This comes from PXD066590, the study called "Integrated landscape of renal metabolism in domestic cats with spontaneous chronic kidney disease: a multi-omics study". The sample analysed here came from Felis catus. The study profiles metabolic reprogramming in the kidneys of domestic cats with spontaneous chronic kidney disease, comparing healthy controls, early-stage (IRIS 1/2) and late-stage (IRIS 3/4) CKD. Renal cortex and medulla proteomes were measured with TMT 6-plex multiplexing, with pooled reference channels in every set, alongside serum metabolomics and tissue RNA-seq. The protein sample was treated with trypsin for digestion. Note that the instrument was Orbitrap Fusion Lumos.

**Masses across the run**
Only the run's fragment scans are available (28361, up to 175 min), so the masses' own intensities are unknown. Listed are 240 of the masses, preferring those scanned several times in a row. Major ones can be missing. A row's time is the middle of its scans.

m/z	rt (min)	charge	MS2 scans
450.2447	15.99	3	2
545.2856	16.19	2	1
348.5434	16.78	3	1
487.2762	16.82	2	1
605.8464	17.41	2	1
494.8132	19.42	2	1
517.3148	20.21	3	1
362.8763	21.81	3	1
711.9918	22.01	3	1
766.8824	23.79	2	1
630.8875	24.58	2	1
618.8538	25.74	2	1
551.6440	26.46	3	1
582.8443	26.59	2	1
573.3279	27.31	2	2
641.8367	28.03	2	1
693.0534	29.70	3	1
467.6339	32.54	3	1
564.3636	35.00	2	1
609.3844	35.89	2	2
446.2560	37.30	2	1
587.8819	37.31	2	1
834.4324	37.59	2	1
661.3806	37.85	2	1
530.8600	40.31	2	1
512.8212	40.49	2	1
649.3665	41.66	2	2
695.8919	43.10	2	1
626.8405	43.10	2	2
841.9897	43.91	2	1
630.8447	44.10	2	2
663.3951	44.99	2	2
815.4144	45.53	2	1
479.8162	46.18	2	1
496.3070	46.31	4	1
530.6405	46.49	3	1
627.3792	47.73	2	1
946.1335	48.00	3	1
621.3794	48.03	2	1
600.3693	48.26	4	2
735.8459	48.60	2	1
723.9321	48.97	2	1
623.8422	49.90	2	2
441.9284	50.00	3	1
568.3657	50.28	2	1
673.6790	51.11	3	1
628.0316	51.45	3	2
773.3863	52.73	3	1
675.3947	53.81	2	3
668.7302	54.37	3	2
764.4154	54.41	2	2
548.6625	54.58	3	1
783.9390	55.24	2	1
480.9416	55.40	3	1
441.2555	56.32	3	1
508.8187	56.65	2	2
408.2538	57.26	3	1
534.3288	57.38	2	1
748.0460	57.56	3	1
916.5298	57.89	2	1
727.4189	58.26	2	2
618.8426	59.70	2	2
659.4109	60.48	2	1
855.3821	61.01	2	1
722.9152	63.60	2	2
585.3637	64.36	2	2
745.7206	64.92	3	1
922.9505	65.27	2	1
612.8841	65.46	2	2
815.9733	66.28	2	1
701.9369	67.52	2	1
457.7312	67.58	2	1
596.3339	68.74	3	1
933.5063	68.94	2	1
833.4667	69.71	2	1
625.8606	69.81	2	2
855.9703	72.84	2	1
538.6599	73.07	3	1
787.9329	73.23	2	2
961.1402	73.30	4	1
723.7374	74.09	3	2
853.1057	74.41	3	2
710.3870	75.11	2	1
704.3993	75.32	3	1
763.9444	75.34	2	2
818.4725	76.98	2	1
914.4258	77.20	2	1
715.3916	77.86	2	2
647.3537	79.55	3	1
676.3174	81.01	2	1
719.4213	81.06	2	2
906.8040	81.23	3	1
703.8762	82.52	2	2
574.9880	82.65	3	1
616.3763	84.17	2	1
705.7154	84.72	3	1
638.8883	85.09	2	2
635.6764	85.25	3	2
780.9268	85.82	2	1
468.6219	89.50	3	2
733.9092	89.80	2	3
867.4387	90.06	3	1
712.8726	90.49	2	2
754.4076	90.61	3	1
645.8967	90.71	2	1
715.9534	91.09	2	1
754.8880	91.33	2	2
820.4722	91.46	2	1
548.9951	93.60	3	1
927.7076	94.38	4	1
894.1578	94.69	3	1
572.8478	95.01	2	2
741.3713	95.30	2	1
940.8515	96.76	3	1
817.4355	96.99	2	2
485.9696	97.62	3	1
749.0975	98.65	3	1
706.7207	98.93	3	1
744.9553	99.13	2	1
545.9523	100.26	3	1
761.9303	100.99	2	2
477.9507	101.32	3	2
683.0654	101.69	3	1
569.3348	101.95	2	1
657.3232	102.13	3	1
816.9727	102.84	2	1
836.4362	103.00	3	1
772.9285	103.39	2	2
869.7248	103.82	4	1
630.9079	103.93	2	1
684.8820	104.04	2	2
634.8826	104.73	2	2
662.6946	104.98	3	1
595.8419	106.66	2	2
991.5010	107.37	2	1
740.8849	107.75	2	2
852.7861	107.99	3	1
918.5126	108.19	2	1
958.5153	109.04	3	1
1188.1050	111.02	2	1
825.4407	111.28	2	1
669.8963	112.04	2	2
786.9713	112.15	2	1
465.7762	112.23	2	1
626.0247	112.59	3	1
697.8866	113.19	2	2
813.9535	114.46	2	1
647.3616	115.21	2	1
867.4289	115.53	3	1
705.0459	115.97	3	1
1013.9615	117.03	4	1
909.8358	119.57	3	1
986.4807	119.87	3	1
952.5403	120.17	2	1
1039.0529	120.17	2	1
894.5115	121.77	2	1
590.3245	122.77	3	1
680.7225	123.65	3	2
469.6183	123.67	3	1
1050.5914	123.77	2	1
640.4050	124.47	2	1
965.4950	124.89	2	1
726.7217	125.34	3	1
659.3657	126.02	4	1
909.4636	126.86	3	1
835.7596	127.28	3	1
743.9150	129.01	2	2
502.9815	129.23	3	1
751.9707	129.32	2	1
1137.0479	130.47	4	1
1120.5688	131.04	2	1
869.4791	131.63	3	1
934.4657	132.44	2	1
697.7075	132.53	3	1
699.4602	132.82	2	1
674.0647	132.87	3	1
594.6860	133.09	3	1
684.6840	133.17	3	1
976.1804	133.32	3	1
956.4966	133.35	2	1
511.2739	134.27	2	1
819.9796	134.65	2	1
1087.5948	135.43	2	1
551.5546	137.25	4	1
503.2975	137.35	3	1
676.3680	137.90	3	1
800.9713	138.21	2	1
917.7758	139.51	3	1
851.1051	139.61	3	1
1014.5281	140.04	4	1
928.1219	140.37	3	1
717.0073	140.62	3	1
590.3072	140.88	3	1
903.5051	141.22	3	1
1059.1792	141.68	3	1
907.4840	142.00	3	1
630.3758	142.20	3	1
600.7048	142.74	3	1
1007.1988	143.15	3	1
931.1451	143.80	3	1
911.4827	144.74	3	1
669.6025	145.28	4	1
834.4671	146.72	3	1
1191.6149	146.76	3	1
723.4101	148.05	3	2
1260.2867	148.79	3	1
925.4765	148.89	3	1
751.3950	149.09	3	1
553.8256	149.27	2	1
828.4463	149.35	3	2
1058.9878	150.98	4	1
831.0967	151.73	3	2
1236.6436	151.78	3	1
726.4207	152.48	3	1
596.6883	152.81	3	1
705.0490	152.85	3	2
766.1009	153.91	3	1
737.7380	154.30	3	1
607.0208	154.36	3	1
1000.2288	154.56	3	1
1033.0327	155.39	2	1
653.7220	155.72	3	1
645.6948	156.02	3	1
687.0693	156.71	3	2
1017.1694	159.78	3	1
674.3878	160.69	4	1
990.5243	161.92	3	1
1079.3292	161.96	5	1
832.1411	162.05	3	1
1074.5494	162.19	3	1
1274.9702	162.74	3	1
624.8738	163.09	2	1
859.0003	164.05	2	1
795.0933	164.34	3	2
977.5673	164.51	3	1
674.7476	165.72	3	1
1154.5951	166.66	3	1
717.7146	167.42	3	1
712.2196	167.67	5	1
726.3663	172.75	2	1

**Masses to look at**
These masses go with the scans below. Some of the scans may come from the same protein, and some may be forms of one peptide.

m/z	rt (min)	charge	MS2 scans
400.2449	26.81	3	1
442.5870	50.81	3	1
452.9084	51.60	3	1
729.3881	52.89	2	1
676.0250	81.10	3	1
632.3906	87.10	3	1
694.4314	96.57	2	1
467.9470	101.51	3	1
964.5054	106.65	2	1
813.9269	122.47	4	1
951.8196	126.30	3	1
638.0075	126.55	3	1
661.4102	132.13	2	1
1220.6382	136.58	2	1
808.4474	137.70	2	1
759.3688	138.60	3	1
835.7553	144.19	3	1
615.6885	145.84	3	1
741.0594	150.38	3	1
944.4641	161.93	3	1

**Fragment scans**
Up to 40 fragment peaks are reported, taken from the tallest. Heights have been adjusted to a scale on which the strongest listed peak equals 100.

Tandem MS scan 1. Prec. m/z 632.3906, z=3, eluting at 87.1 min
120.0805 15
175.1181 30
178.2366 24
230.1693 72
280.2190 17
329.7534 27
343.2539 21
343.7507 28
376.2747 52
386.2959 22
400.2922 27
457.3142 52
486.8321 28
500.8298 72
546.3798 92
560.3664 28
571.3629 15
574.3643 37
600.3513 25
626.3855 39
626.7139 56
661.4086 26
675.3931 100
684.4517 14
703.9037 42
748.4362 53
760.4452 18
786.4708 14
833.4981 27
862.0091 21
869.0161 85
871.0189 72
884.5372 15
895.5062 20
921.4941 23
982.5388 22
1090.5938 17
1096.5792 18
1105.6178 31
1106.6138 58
Candidates:
#1 (+229.16)-K(+229.16)VLNSFSDGLK(+229.16) (prob. 99%)
Protein: Hemoglobin subunit beta-A/B (HBB, P07412) (or a close relative)
What each peak is: 376.2747: y1+, 546.3798: y3+, 661.4086: y4+, 748.4362: y5+, 895.5062: y6+, 982.5388: y7+, 1096.5792: y8+, 343.7507: b2++, 400.2922: b3++, 457.3142: b4++, 500.8298: b5++, 574.3643: b6++, 675.3931: b8++, 703.9037: b9++, 760.4452: b10++, 626.3855: prec-H2O+++, 626.7139: prec-NH3+++, 120.0805: immonium F, 230.1693: whole tag

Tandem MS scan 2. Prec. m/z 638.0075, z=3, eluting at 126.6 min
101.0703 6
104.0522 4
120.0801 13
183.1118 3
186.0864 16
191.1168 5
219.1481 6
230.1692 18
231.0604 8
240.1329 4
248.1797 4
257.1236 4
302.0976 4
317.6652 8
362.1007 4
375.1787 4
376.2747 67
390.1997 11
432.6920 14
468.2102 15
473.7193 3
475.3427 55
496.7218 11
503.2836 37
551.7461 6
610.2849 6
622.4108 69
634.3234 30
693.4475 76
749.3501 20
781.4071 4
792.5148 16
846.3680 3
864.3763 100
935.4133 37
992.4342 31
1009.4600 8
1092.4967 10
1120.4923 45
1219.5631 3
Candidates:
#1 (+229.16)-C(+57.02)LMDDAGQVAFVK(+229.16) (prob. 99%)
Protein: Serotransferrin (TF, A0ABI7XZV6)
What each peak is: 376.2747: y1+, 475.3427: y2+, 622.4108: y3+, 693.4475: y4+, 792.5148: y5+, 390.1997: b1+, 503.2836: b2+, 634.3234: b3+, 749.3501: b4+, 864.3763: b5+, 935.4133: b6+, 992.4342: b7+, 1120.4923: b8+, 1219.5631: b9+, 846.3680: b5-H2O+, 1092.4967: a8+, 186.0864: internal GQ, 231.0604: internal DD, 257.1236: internal AGQ, 302.0976: internal DDA, 362.1007: internal MDD, 101.0703: immonium Q, 104.0522: immonium M, 120.0801: immonium F, 230.1692: whole tag

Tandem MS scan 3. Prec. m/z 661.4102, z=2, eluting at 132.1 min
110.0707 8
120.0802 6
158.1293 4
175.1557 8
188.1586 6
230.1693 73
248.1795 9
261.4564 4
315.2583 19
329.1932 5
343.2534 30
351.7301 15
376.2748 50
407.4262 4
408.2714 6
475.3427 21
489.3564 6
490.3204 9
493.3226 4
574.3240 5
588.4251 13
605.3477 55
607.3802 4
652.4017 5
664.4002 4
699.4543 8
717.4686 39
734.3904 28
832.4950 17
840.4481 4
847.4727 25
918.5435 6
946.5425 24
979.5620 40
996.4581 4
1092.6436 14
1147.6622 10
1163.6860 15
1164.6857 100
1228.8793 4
Candidates:
#1 (+229.16)-LFDELVK(+229.16) (prob. 99%)
Protein: Adenosine kinase (ADK, A0ABI8A0C3)
What each peak is: 376.2748: y1+, 475.3427: y2+, 588.4251: y3+, 717.4686: y4+, 832.4950: y5+, 979.5620: y6+, 343.2534: b1+, 490.3204: b2+, 605.3477: b3+, 734.3904: b4+, 847.4727: b5+, 946.5425: b6+, 699.4543: y4-H2O+, 315.2583: a1+, 918.5435: a6+, 652.4017: prec-H2O++, 120.0802: immonium F, 230.1693: whole tag

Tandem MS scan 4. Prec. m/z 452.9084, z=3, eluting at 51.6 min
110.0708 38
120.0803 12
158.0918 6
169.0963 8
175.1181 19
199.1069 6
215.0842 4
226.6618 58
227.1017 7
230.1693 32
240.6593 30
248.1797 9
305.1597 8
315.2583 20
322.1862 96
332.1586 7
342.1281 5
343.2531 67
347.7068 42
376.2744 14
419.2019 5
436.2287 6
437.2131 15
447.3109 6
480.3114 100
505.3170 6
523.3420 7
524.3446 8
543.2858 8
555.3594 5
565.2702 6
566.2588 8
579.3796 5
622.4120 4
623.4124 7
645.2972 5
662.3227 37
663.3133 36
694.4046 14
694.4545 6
Candidates:
#1 (+229.16)-LHVDPEN(+0.98)FR (prob. 90%)
Protein: Hemoglobin subunit beta-A/B (HBB, P07412) (or a close relative)
What each peak is: 175.1181: y1+, 322.1862: y2+, 437.2131: y3+, 566.2588: y4+, 663.3133: y5+, 332.1586: y5++, 343.2531: b1+, 480.3114: b2+, 240.6593: b2++, 579.3796: b3+, 694.4046: b4+, 347.7068: b4++, 158.0918: y1-NH3+, 305.1597: y2-NH3+, 419.2019: y3-H2O+, 645.2972: y5-H2O+, 315.2583: a1+, 199.1069: internal PE-CO, 227.1017: internal PE, 342.1281: internal DPE, 110.0708: immonium H, 120.0803: immonium F, 230.1693: whole tag

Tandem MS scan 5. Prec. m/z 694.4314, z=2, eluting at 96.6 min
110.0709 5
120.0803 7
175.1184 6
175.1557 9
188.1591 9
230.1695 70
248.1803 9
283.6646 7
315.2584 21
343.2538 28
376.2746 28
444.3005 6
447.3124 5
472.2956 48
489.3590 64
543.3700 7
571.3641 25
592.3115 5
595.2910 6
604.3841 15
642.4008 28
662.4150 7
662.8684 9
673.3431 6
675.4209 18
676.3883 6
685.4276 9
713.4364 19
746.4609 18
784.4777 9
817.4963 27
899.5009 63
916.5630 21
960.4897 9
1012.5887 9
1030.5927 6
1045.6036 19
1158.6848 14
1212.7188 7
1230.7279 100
Candidates:
#1 (+229.16)-LEVAAADIK(+229.16) (prob. 99%)
Protein: Cytosolic non-specific dipeptidase (CNDP2, A0ABI7X4T6)
What each peak is: 376.2746: y1+, 489.3590: y2+, 604.3841: y3+, 675.4209: y4+, 746.4609: y5+, 817.4963: y6+, 916.5630: y7+, 1045.6036: y8+, 343.2538: b1+, 472.2956: b2+, 571.3641: b3+, 642.4008: b4+, 713.4364: b5+, 784.4777: b6+, 899.5009: b7+, 1012.5887: b8+, 315.2584: a1+, 444.3005: a2+, 543.3700: a3+, 685.4276: prec-H2O++, 230.1695: whole tag

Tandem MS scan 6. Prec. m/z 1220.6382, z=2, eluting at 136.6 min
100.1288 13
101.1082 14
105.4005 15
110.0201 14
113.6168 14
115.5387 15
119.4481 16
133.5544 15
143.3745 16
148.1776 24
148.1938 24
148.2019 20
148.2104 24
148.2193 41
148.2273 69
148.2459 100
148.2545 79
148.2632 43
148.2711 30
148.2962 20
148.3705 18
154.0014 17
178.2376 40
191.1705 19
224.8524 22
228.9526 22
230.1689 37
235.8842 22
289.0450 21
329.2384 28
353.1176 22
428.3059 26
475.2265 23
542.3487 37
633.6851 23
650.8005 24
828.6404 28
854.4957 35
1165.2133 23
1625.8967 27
Candidates:
#1 (+229.16)-VVNPTNTIPGFLNSAPSPDDR (prob. 60%)
Protein: Serpin domain-containing protein (SERPINA4, A0ABI7Y024), if the peptide is right
What each peak is: 329.2384: b1+, 428.3059: b2+, 542.3487: b3+, 854.4957: b6+, 230.1689: whole tag

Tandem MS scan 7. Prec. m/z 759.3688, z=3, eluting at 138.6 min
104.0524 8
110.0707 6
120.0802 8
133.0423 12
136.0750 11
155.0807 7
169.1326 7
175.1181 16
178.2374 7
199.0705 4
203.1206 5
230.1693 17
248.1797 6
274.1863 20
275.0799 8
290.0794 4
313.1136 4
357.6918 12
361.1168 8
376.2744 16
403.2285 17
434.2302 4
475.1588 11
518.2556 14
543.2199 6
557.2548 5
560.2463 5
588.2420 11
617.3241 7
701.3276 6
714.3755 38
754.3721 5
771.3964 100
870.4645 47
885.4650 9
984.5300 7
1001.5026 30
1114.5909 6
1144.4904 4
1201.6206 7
Candidates:
#1 GGC(+57.02)EAILDTGTSLMVGPVDEVR (prob. 99%)
Protein: Cathepsin D (A0ABI7W5T3)
What each peak is: 175.1181: y1+, 274.1863: y2+, 403.2285: y3+, 518.2556: y4+, 617.3241: y5+, 714.3755: y6+, 357.6918: y6++, 771.3964: y7+, 870.4645: y8+, 1001.5026: y9+, 1114.5909: y10+, 1201.6206: y11+, 275.0799: b3+, 475.1588: b5+, 588.2420: b6+, 701.3276: b7+, 754.3721: y7-NH3+, 1144.4904: b12-H2O+, 560.2463: a6+, 155.0807: internal GP, 290.0794: internal C(+57.02)E, 361.1168: internal C(+57.02)EA, 104.0524: immonium M, 133.0423: immonium C(cam)

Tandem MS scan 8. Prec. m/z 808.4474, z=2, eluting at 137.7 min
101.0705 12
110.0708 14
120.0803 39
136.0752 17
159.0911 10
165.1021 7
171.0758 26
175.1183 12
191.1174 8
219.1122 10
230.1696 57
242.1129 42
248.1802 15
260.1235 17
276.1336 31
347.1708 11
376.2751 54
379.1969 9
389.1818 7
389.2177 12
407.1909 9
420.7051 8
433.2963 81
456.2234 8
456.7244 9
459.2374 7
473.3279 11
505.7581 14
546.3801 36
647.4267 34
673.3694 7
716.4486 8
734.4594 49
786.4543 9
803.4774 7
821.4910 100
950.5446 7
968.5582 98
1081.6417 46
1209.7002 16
Candidates:
#1 STAFQLFSSTLGK(+229.16) (prob. 99%)
Protein: Serotransferrin (TF, A0ABI7XZV6)
What each peak is: 376.2751: y1+, 433.2963: y2+, 546.3801: y3+, 647.4267: y4+, 734.4594: y5+, 821.4910: y6+, 968.5582: y7+, 1081.6417: y8+, 1209.7002: y9+, 260.1235: b3+, 407.1909: b4+, 716.4486: y5-H2O+, 803.4774: y6-H2O+, 950.5446: y7-H2O+, 171.0758: b2-H2O+, 242.1129: b3-H2O+, 389.1818: b4-H2O+, 379.1969: a4+, 191.1174: internal AF-CO, 219.1122: internal AF, 276.1336: internal FQ, 347.1708: internal AFQ, 389.2177: internal FQL, 101.0705: immonium Q, 120.0803: immonium F, 230.1696: whole tag

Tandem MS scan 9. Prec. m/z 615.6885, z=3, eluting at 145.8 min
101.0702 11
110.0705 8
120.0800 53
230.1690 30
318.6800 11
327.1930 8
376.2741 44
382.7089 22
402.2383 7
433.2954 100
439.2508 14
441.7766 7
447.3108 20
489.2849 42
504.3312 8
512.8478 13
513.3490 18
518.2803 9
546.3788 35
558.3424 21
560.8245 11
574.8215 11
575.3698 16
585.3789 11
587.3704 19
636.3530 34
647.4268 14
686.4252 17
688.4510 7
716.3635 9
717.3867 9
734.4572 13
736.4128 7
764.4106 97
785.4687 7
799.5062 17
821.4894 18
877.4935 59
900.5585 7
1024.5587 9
Compared with scan 8, the neutral mass is about 229.16 Da heavier. Shared peaks include that scan's y1+, y2+, y3+, y4+, y5+ and y6+. Shifted by that mass: scan 8's b3+ to 489.2849, b4+ to 636.3530.
Candidates:
#1 (+229.16)-STAFQLFSSTLGK(+229.16) (prob. 99%)
Protein: Serotransferrin (TF, A0ABI7XZV6)
What each peak is: 376.2741: y1+, 433.2954: y2+, 546.3788: y3+, 647.4268: y4+, 734.4572: y5+, 821.4894: y6+, 489.2849: b3+, 636.3530: b4+, 764.4106: b5+, 877.4935: b6+, 1024.5587: b7+, 736.4128: a5+, 101.0702: immonium Q, 120.0800: immonium F, 230.1690: whole tag

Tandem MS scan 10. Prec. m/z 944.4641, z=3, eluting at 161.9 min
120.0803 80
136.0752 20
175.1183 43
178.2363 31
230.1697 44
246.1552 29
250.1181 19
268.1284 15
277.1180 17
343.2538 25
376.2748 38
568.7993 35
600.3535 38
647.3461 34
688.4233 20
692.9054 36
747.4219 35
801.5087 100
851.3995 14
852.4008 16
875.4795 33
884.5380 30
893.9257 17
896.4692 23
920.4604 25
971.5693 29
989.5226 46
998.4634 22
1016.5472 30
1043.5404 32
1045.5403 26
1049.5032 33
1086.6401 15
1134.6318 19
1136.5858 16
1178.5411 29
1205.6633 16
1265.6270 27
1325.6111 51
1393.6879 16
Candidates:
#1 (+229.16)-LQEFQNFEQIFEEC(+57.02)ISQSAVR (prob. 99%)
Protein: Dynamin-type G domain-containing protein (MFN1, A0ABI7Z6Y0)
What each peak is: 175.1183: y1+, 647.3461: y6+, 920.4604: y8+, 1049.5032: y9+, 1178.5411: y10+, 1325.6111: y11+, 343.2538: b1+, 600.3535: b3+, 747.4219: b4+, 875.4795: b5+, 989.5226: b6+, 1136.5858: b7+, 1265.6270: b8+, 1393.6879: b9+, 277.1180: internal EF, 120.0803: immonium F, 230.1697: whole tag

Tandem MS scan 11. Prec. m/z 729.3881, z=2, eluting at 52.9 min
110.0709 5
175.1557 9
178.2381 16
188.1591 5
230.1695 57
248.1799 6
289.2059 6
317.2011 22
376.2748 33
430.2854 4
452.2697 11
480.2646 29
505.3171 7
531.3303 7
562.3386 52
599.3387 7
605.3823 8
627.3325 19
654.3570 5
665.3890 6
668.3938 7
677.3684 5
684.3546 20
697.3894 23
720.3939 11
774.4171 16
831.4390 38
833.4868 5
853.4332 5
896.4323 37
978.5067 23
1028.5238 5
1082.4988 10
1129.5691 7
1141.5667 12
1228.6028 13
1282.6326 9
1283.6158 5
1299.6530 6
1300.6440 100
Candidates:
#1 (+229.16)-SYFGPDGEK(+229.16) (prob. 99%)
Protein: Carbonic anhydrase (CA12, A0ABI7ZJ38)
What each peak is: 376.2748: y1+, 505.3171: y2+, 562.3386: y3+, 677.3684: y4+, 774.4171: y5+, 831.4390: y6+, 978.5067: y7+, 1141.5667: y8+, 317.2011: b1+, 480.2646: b2+, 627.3325: b3+, 684.3546: b4+, 896.4323: b6+, 1082.4988: b8+, 289.2059: a1+, 452.2697: a2+, 599.3387: a3+, 230.1695: whole tag

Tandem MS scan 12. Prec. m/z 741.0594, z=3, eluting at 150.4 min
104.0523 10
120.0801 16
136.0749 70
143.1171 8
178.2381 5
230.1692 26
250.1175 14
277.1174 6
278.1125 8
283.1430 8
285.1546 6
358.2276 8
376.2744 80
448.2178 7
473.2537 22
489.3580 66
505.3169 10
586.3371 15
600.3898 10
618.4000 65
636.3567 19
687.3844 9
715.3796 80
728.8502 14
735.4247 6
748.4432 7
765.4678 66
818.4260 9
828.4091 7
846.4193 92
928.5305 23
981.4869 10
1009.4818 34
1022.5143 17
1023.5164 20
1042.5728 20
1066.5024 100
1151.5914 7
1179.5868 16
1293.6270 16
Candidates:
#1 (+229.16)-QDLEMYGINYFEIK(+229.16) (prob. 99%)
Protein: FERM domain-containing protein (EZR, A0ABI7YBG6)
What each peak is: 376.2744: y1+, 489.3580: y2+, 618.4000: y3+, 765.4678: y4+, 928.5305: y5+, 1042.5728: y6+, 358.2276: b1+, 473.2537: b2+, 586.3371: b3+, 715.3796: b4+, 846.4193: b5+, 1009.4818: b6+, 1066.5024: b7+, 1179.5868: b8+, 1293.6270: b9+, 600.3898: y3-H2O+, 748.4432: y4-NH3+, 828.4091: b5-H2O+, 687.3844: a4+, 818.4260: a5+, 981.4869: a6+, 1151.5914: a8+, 250.1175: internal NY-CO, 277.1174: internal FE, 278.1125: internal NY, 285.1546: internal GIN, 448.2178: internal YGIN, 104.0523: immonium M, 120.0801: immonium F, 136.0749: immonium Y, 230.1692: whole tag

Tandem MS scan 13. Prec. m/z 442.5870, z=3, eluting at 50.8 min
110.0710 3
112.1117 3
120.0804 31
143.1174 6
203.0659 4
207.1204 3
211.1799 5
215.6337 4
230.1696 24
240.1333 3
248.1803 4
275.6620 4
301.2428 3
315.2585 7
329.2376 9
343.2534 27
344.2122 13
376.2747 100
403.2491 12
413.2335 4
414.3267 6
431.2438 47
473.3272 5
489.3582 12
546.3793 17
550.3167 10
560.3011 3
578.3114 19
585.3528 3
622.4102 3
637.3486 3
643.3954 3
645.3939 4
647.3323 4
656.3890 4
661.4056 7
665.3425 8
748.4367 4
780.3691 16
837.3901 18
Compared with scan 1, the neutral mass is about 569.41 Da lighter. Recurring here: scan 1's y1+, y3+, y4+ and y5+.
Candidates:
#1 (+229.16)-NSFSDGLK(+229.16) (prob. 99%)
Protein: Hemoglobin subunit beta-A/B (HBB, P07412) (or a close relative)
What each peak is: 376.2747: y1+, 489.3582: y2+, 546.3793: y3+, 661.4056: y4+, 748.4367: y5+, 344.2122: b1+, 431.2438: b2+, 578.3114: b3+, 665.3425: b4+, 780.3691: b5+, 837.3901: b6+, 643.3954: y4-H2O+, 413.2335: b2-H2O+, 560.3011: b3-H2O+, 647.3323: b4-H2O+, 403.2491: a2+, 550.3167: a3+, 637.3486: a4+, 203.0659: internal SD, 120.0804: immonium F, 230.1696: whole tag

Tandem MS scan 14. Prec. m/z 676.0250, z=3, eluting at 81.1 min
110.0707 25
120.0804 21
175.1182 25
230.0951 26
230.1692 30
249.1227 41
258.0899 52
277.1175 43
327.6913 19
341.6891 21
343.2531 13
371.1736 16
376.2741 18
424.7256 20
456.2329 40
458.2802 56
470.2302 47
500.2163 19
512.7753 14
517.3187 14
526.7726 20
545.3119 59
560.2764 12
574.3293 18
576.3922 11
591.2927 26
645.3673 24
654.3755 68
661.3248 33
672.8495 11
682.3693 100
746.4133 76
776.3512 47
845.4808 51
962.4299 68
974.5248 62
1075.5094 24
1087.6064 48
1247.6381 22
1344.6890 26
Candidates:
#1 (+229.16)-LDSHPC(+57.02)LEVTAASLQR (prob. 99%)
Protein: Peptidase M1 leukotriene A4 hydrolase/aminopeptidase C-terminal domain-containing protein (RNPEP, A0ABI7YND1)
What each peak is: 175.1182: y1+, 574.3293: y5+, 645.3673: y6+, 746.4133: y7+, 845.4808: y8+, 974.5248: y9+, 1087.6064: y10+, 1247.6381: y11+, 1344.6890: y12+, 672.8495: y12++, 343.2531: b1+, 458.2802: b2+, 545.3119: b3+, 682.3693: b4+, 341.6891: b4++, 470.2302: b6++, 526.7726: b7++, 591.2927: b8++, 517.3187: a3+, 654.3755: a4+, 230.0951: internal PC(+57.02)-CO, 258.0899: internal PC(+57.02), 371.1736: internal PC(+57.02)L, 500.2163: internal PC(+57.02)LE, 110.0707: immonium H, 230.1692: whole tag

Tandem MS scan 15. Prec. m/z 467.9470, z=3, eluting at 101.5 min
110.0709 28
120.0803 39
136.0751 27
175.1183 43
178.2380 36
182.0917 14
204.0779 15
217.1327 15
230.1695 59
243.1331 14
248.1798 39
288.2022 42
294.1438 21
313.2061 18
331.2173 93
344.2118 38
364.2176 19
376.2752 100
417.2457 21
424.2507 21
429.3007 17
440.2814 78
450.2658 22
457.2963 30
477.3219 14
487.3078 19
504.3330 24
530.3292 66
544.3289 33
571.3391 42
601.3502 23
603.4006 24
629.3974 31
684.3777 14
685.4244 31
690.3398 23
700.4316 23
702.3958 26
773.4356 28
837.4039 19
Candidates:
#1 (+229.16)-NLSGTAVLELR (prob. 99%)
Protein: Peptidase M1 leukotriene A4 hydrolase/aminopeptidase C-terminal domain-containing protein (RNPEP, A0ABI7YND1)
What each peak is: 175.1183: y1+, 288.2022: y2+, 417.2457: y3+, 530.3292: y4+, 629.3974: y5+, 700.4316: y6+, 344.2118: b1+, 457.2963: b2+, 544.3289: b3+, 601.3502: b4+, 702.3958: b5+, 773.4356: b6+, 429.3007: a2+, 230.1695: whole tag

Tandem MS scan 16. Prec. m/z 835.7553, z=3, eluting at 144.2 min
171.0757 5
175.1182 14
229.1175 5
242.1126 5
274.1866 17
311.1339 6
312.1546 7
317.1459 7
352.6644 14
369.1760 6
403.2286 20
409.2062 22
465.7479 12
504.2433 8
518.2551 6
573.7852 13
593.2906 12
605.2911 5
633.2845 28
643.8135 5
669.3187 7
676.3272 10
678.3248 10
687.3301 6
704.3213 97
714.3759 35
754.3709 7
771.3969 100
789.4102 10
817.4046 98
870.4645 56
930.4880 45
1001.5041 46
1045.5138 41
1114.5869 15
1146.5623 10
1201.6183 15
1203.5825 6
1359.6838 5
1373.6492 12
Against scan 7, the neutral mass is about 229.16 Da heavier. The peaks in common include that scan's y3+, y4+, y6+, y7+, y8+, y9+, y10+ and y11+. Moved by the same mass: scan 7's b3+ to 504.2433, b5+ to 704.3213, b6+ to 817.4046, b7+ to 930.4880.
Candidates:
#1 (+229.16)-GGC(+57.02)EAILDTGTSLMVGPVDEVR (prob. 99%)
Protein: Cathepsin D (A0ABI7W5T3)
What each peak is: 175.1182: y1+, 274.1866: y2+, 403.2286: y3+, 518.2551: y4+, 714.3759: y6+, 771.3969: y7+, 870.4645: y8+, 1001.5041: y9+, 1114.5869: y10+, 1201.6183: y11+, 1359.6838: y13+, 504.2433: b3+, 633.2845: b4+, 704.3213: b5+, 817.4046: b6+, 930.4880: b7+, 1045.5138: b8+, 1146.5623: b9+, 1203.5825: b10+, 754.3709: y7-NH3+, 1373.6492: b12-H2O+, 605.2911: a4+, 676.3272: a5+, 789.4102: a6+, 229.1175: internal LD, 312.1546: internal PVD, 369.1760: internal GPVD

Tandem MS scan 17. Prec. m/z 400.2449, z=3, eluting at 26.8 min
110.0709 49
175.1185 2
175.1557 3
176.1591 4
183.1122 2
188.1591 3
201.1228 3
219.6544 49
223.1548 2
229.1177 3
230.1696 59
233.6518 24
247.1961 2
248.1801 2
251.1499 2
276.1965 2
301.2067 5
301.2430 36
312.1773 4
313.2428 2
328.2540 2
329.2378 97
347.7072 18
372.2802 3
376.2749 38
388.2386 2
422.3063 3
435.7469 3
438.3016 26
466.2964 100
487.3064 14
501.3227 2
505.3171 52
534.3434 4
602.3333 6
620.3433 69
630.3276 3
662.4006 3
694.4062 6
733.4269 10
Candidates:
#1 (+229.16)-AAPQPEK(+229.16) (prob. 98%)
Protein: EMAP like 6 (EML6, A0ABI7VRG6)
What each peak is: 376.2749: y1+, 505.3171: y2+, 301.2067: b1+, 694.4062: b5+, 487.3064: y2-H2O+, 230.1696: whole tag

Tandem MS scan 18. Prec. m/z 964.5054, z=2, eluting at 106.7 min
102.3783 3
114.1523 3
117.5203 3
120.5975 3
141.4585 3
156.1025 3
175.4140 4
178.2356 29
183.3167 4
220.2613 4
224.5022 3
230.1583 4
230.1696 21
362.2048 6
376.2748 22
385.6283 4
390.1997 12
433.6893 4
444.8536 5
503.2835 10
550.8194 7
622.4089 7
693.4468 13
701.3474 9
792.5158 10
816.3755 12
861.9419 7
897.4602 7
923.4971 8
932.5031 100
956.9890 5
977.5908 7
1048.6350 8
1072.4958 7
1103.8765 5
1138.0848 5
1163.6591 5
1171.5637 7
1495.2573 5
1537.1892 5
Compared with scan 2, the neutral mass is about 16.00 Da heavier. The peaks in common include scan 2's b1+, b2+, y1+, y3+, y4+ and y5+.
Candidates:
#1 (+229.16)-C(+57.02)LM(+15.99)DDAGQVAFVK(+229.16) (prob. 99%)
Protein: Serotransferrin (TF, A0ABI7XZV6)
What each peak is: 376.2748: y1+, 622.4089: y3+, 693.4468: y4+, 792.5158: y5+, 977.5908: y7+, 1048.6350: y8+, 1163.6591: y9+, 390.1997: b1+, 503.2835: b2+, 701.3474: b4-CH4SO+, 816.3755: b5-CH4SO+, 1072.4958: b8-CH4SO+, 1171.5637: b9-CH4SO+, 362.2048: a1+, 932.5031: prec-CH4SO++, 230.1696: whole tag

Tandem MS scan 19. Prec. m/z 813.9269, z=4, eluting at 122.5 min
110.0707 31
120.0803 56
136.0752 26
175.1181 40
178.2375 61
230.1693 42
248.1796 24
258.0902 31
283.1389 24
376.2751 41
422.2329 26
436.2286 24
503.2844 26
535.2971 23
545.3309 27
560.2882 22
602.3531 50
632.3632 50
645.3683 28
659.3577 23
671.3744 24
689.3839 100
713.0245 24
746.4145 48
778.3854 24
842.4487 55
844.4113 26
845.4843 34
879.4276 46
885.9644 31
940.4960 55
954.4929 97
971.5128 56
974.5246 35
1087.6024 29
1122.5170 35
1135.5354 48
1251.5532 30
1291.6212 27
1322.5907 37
Candidates:
#1 (+229.16)-C(+57.02)LVPEGATELRLDSHPC(+57.02)LEVTAASLQR at M+1 (prob. 90%)
Protein: Peptidase M1 leukotriene A4 hydrolase/aminopeptidase C-terminal domain-containing protein (RNPEP, A0ABI7YND1)
What each peak is: 175.1181: y1+, 645.3683: y6+, 746.4145: y7+, 845.4843: y8+, 974.5246: y9+, 1087.6024: y10+, 503.2844: b2+, 602.3531: b3+, 842.4487: b13++, 885.9644: b14++, 954.4929: b15++, 535.2971: y10-H2O++, 258.0902: internal PC(+57.02), 110.0707: immonium H, 230.1693: whole tag

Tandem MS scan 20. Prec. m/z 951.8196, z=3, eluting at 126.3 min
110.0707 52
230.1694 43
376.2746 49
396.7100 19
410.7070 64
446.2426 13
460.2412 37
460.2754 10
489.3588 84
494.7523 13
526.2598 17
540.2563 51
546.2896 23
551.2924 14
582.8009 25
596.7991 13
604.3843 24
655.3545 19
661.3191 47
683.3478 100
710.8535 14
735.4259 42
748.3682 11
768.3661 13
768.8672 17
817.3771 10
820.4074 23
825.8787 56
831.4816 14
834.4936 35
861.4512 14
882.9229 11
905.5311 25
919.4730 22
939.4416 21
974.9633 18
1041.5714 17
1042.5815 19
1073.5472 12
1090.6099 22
Candidates:
#1 (+229.16)-AGGMHHVC(+57.02)IEVDDINAAVMDLK(+229.16) (prob. 99%)
Protein: VOC domain-containing protein (MCEE, A0ABI7X4Y2)
What each peak is: 376.2746: y1+, 489.3588: y2+, 604.3843: y3+, 735.4259: y4+, 834.4936: y5+, 905.5311: y6+, 1090.6099: y8+, 546.2896: b4+, 683.3478: b5+, 820.4074: b6+, 410.7070: b6++, 919.4730: b7+, 460.2412: b7++, 540.2563: b8++, 596.7991: b9++, 661.3191: b10++, 710.8535: b11++, 768.3661: b12++, 825.8787: b13++, 939.4416: b15++, 974.9633: b16++, 655.3545: a5+, 110.0707: immonium H, 230.1694: whole tag, 768.8672: b12++ M+1

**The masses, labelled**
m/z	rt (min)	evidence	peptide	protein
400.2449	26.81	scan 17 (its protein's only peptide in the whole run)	(+229.16)-AAPQPEK(+229.16)	EML6 (rests on one peptide)
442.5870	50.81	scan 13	(+229.16)-NSFSDGLK(+229.16)	HBB (or a close relative)
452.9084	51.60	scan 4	(+229.16)-LHVDPEN(+0.98)FR	HBB (or a close relative)
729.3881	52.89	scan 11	(+229.16)-SYFGPDGEK(+229.16)	CA12
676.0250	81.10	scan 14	(+229.16)-LDSHPC(+57.02)LEVTAASLQR	RNPEP
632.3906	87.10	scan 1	(+229.16)-K(+229.16)VLNSFSDGLK(+229.16)	HBB (or a close relative)
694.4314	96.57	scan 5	(+229.16)-LEVAAADIK(+229.16)	CNDP2
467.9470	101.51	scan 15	(+229.16)-NLSGTAVLELR	RNPEP
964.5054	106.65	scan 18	(+229.16)-C(+57.02)LM(+15.99)DDAGQVAFVK(+229.16)	Serotransferrin (A0ABI7XZV6)
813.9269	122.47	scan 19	(+229.16)-C(+57.02)LVPEGATELRLDSHPC(+57.02)LEVTAASLQR at M+1	RNPEP
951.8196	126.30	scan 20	(+229.16)-AGGMHHVC(+57.02)IEVDDINAAVMDLK(+229.16)	MCEE
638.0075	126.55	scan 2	(+229.16)-C(+57.02)LMDDAGQVAFVK(+229.16)	Serotransferrin (A0ABI7XZV6)
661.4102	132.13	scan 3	(+229.16)-LFDELVK(+229.16)	ADK
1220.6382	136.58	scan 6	(+229.16)-VVNPTNTIPGFLNSAPSPDDR (uncertain)	SERPINA4, if the peptide is right
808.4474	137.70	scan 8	STAFQLFSSTLGK(+229.16)	Serotransferrin (A0ABI7XZV6)
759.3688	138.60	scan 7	GGC(+57.02)EAILDTGTSLMVGPVDEVR	Cathepsin D (A0ABI7W5T3)
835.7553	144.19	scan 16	(+229.16)-GGC(+57.02)EAILDTGTSLMVGPVDEVR	Cathepsin D (A0ABI7W5T3)
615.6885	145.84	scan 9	(+229.16)-STAFQLFSSTLGK(+229.16)	Serotransferrin (A0ABI7XZV6)
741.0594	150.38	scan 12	(+229.16)-QDLEMYGINYFEIK(+229.16)	EZR
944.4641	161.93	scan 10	(+229.16)-LQEFQNFEQIFEEC(+57.02)ISQSAVR	MFN1

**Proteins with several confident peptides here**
- Scans 1, 4 and 13: 3 peptides of Hemoglobin subunit beta-A/B (HBB, P07412). These scans cover residues 66-76 and 96-104 of its 146 residues.
- Scans 2, 8, 9 and 18: 2 peptides of Serotransferrin (TF, A0ABI7XZV6). These scans cover residues 218-230 and 303-315 of its 708 residues.
- Scans 14, 15 and 19: 3 peptides of Peptidase M1 leukotriene A4 hydrolase/aminopeptidase C-terminal domain-containing protein (RNPEP, A0ABI7YND1). These scans cover residues 58-95 of its 650 residues.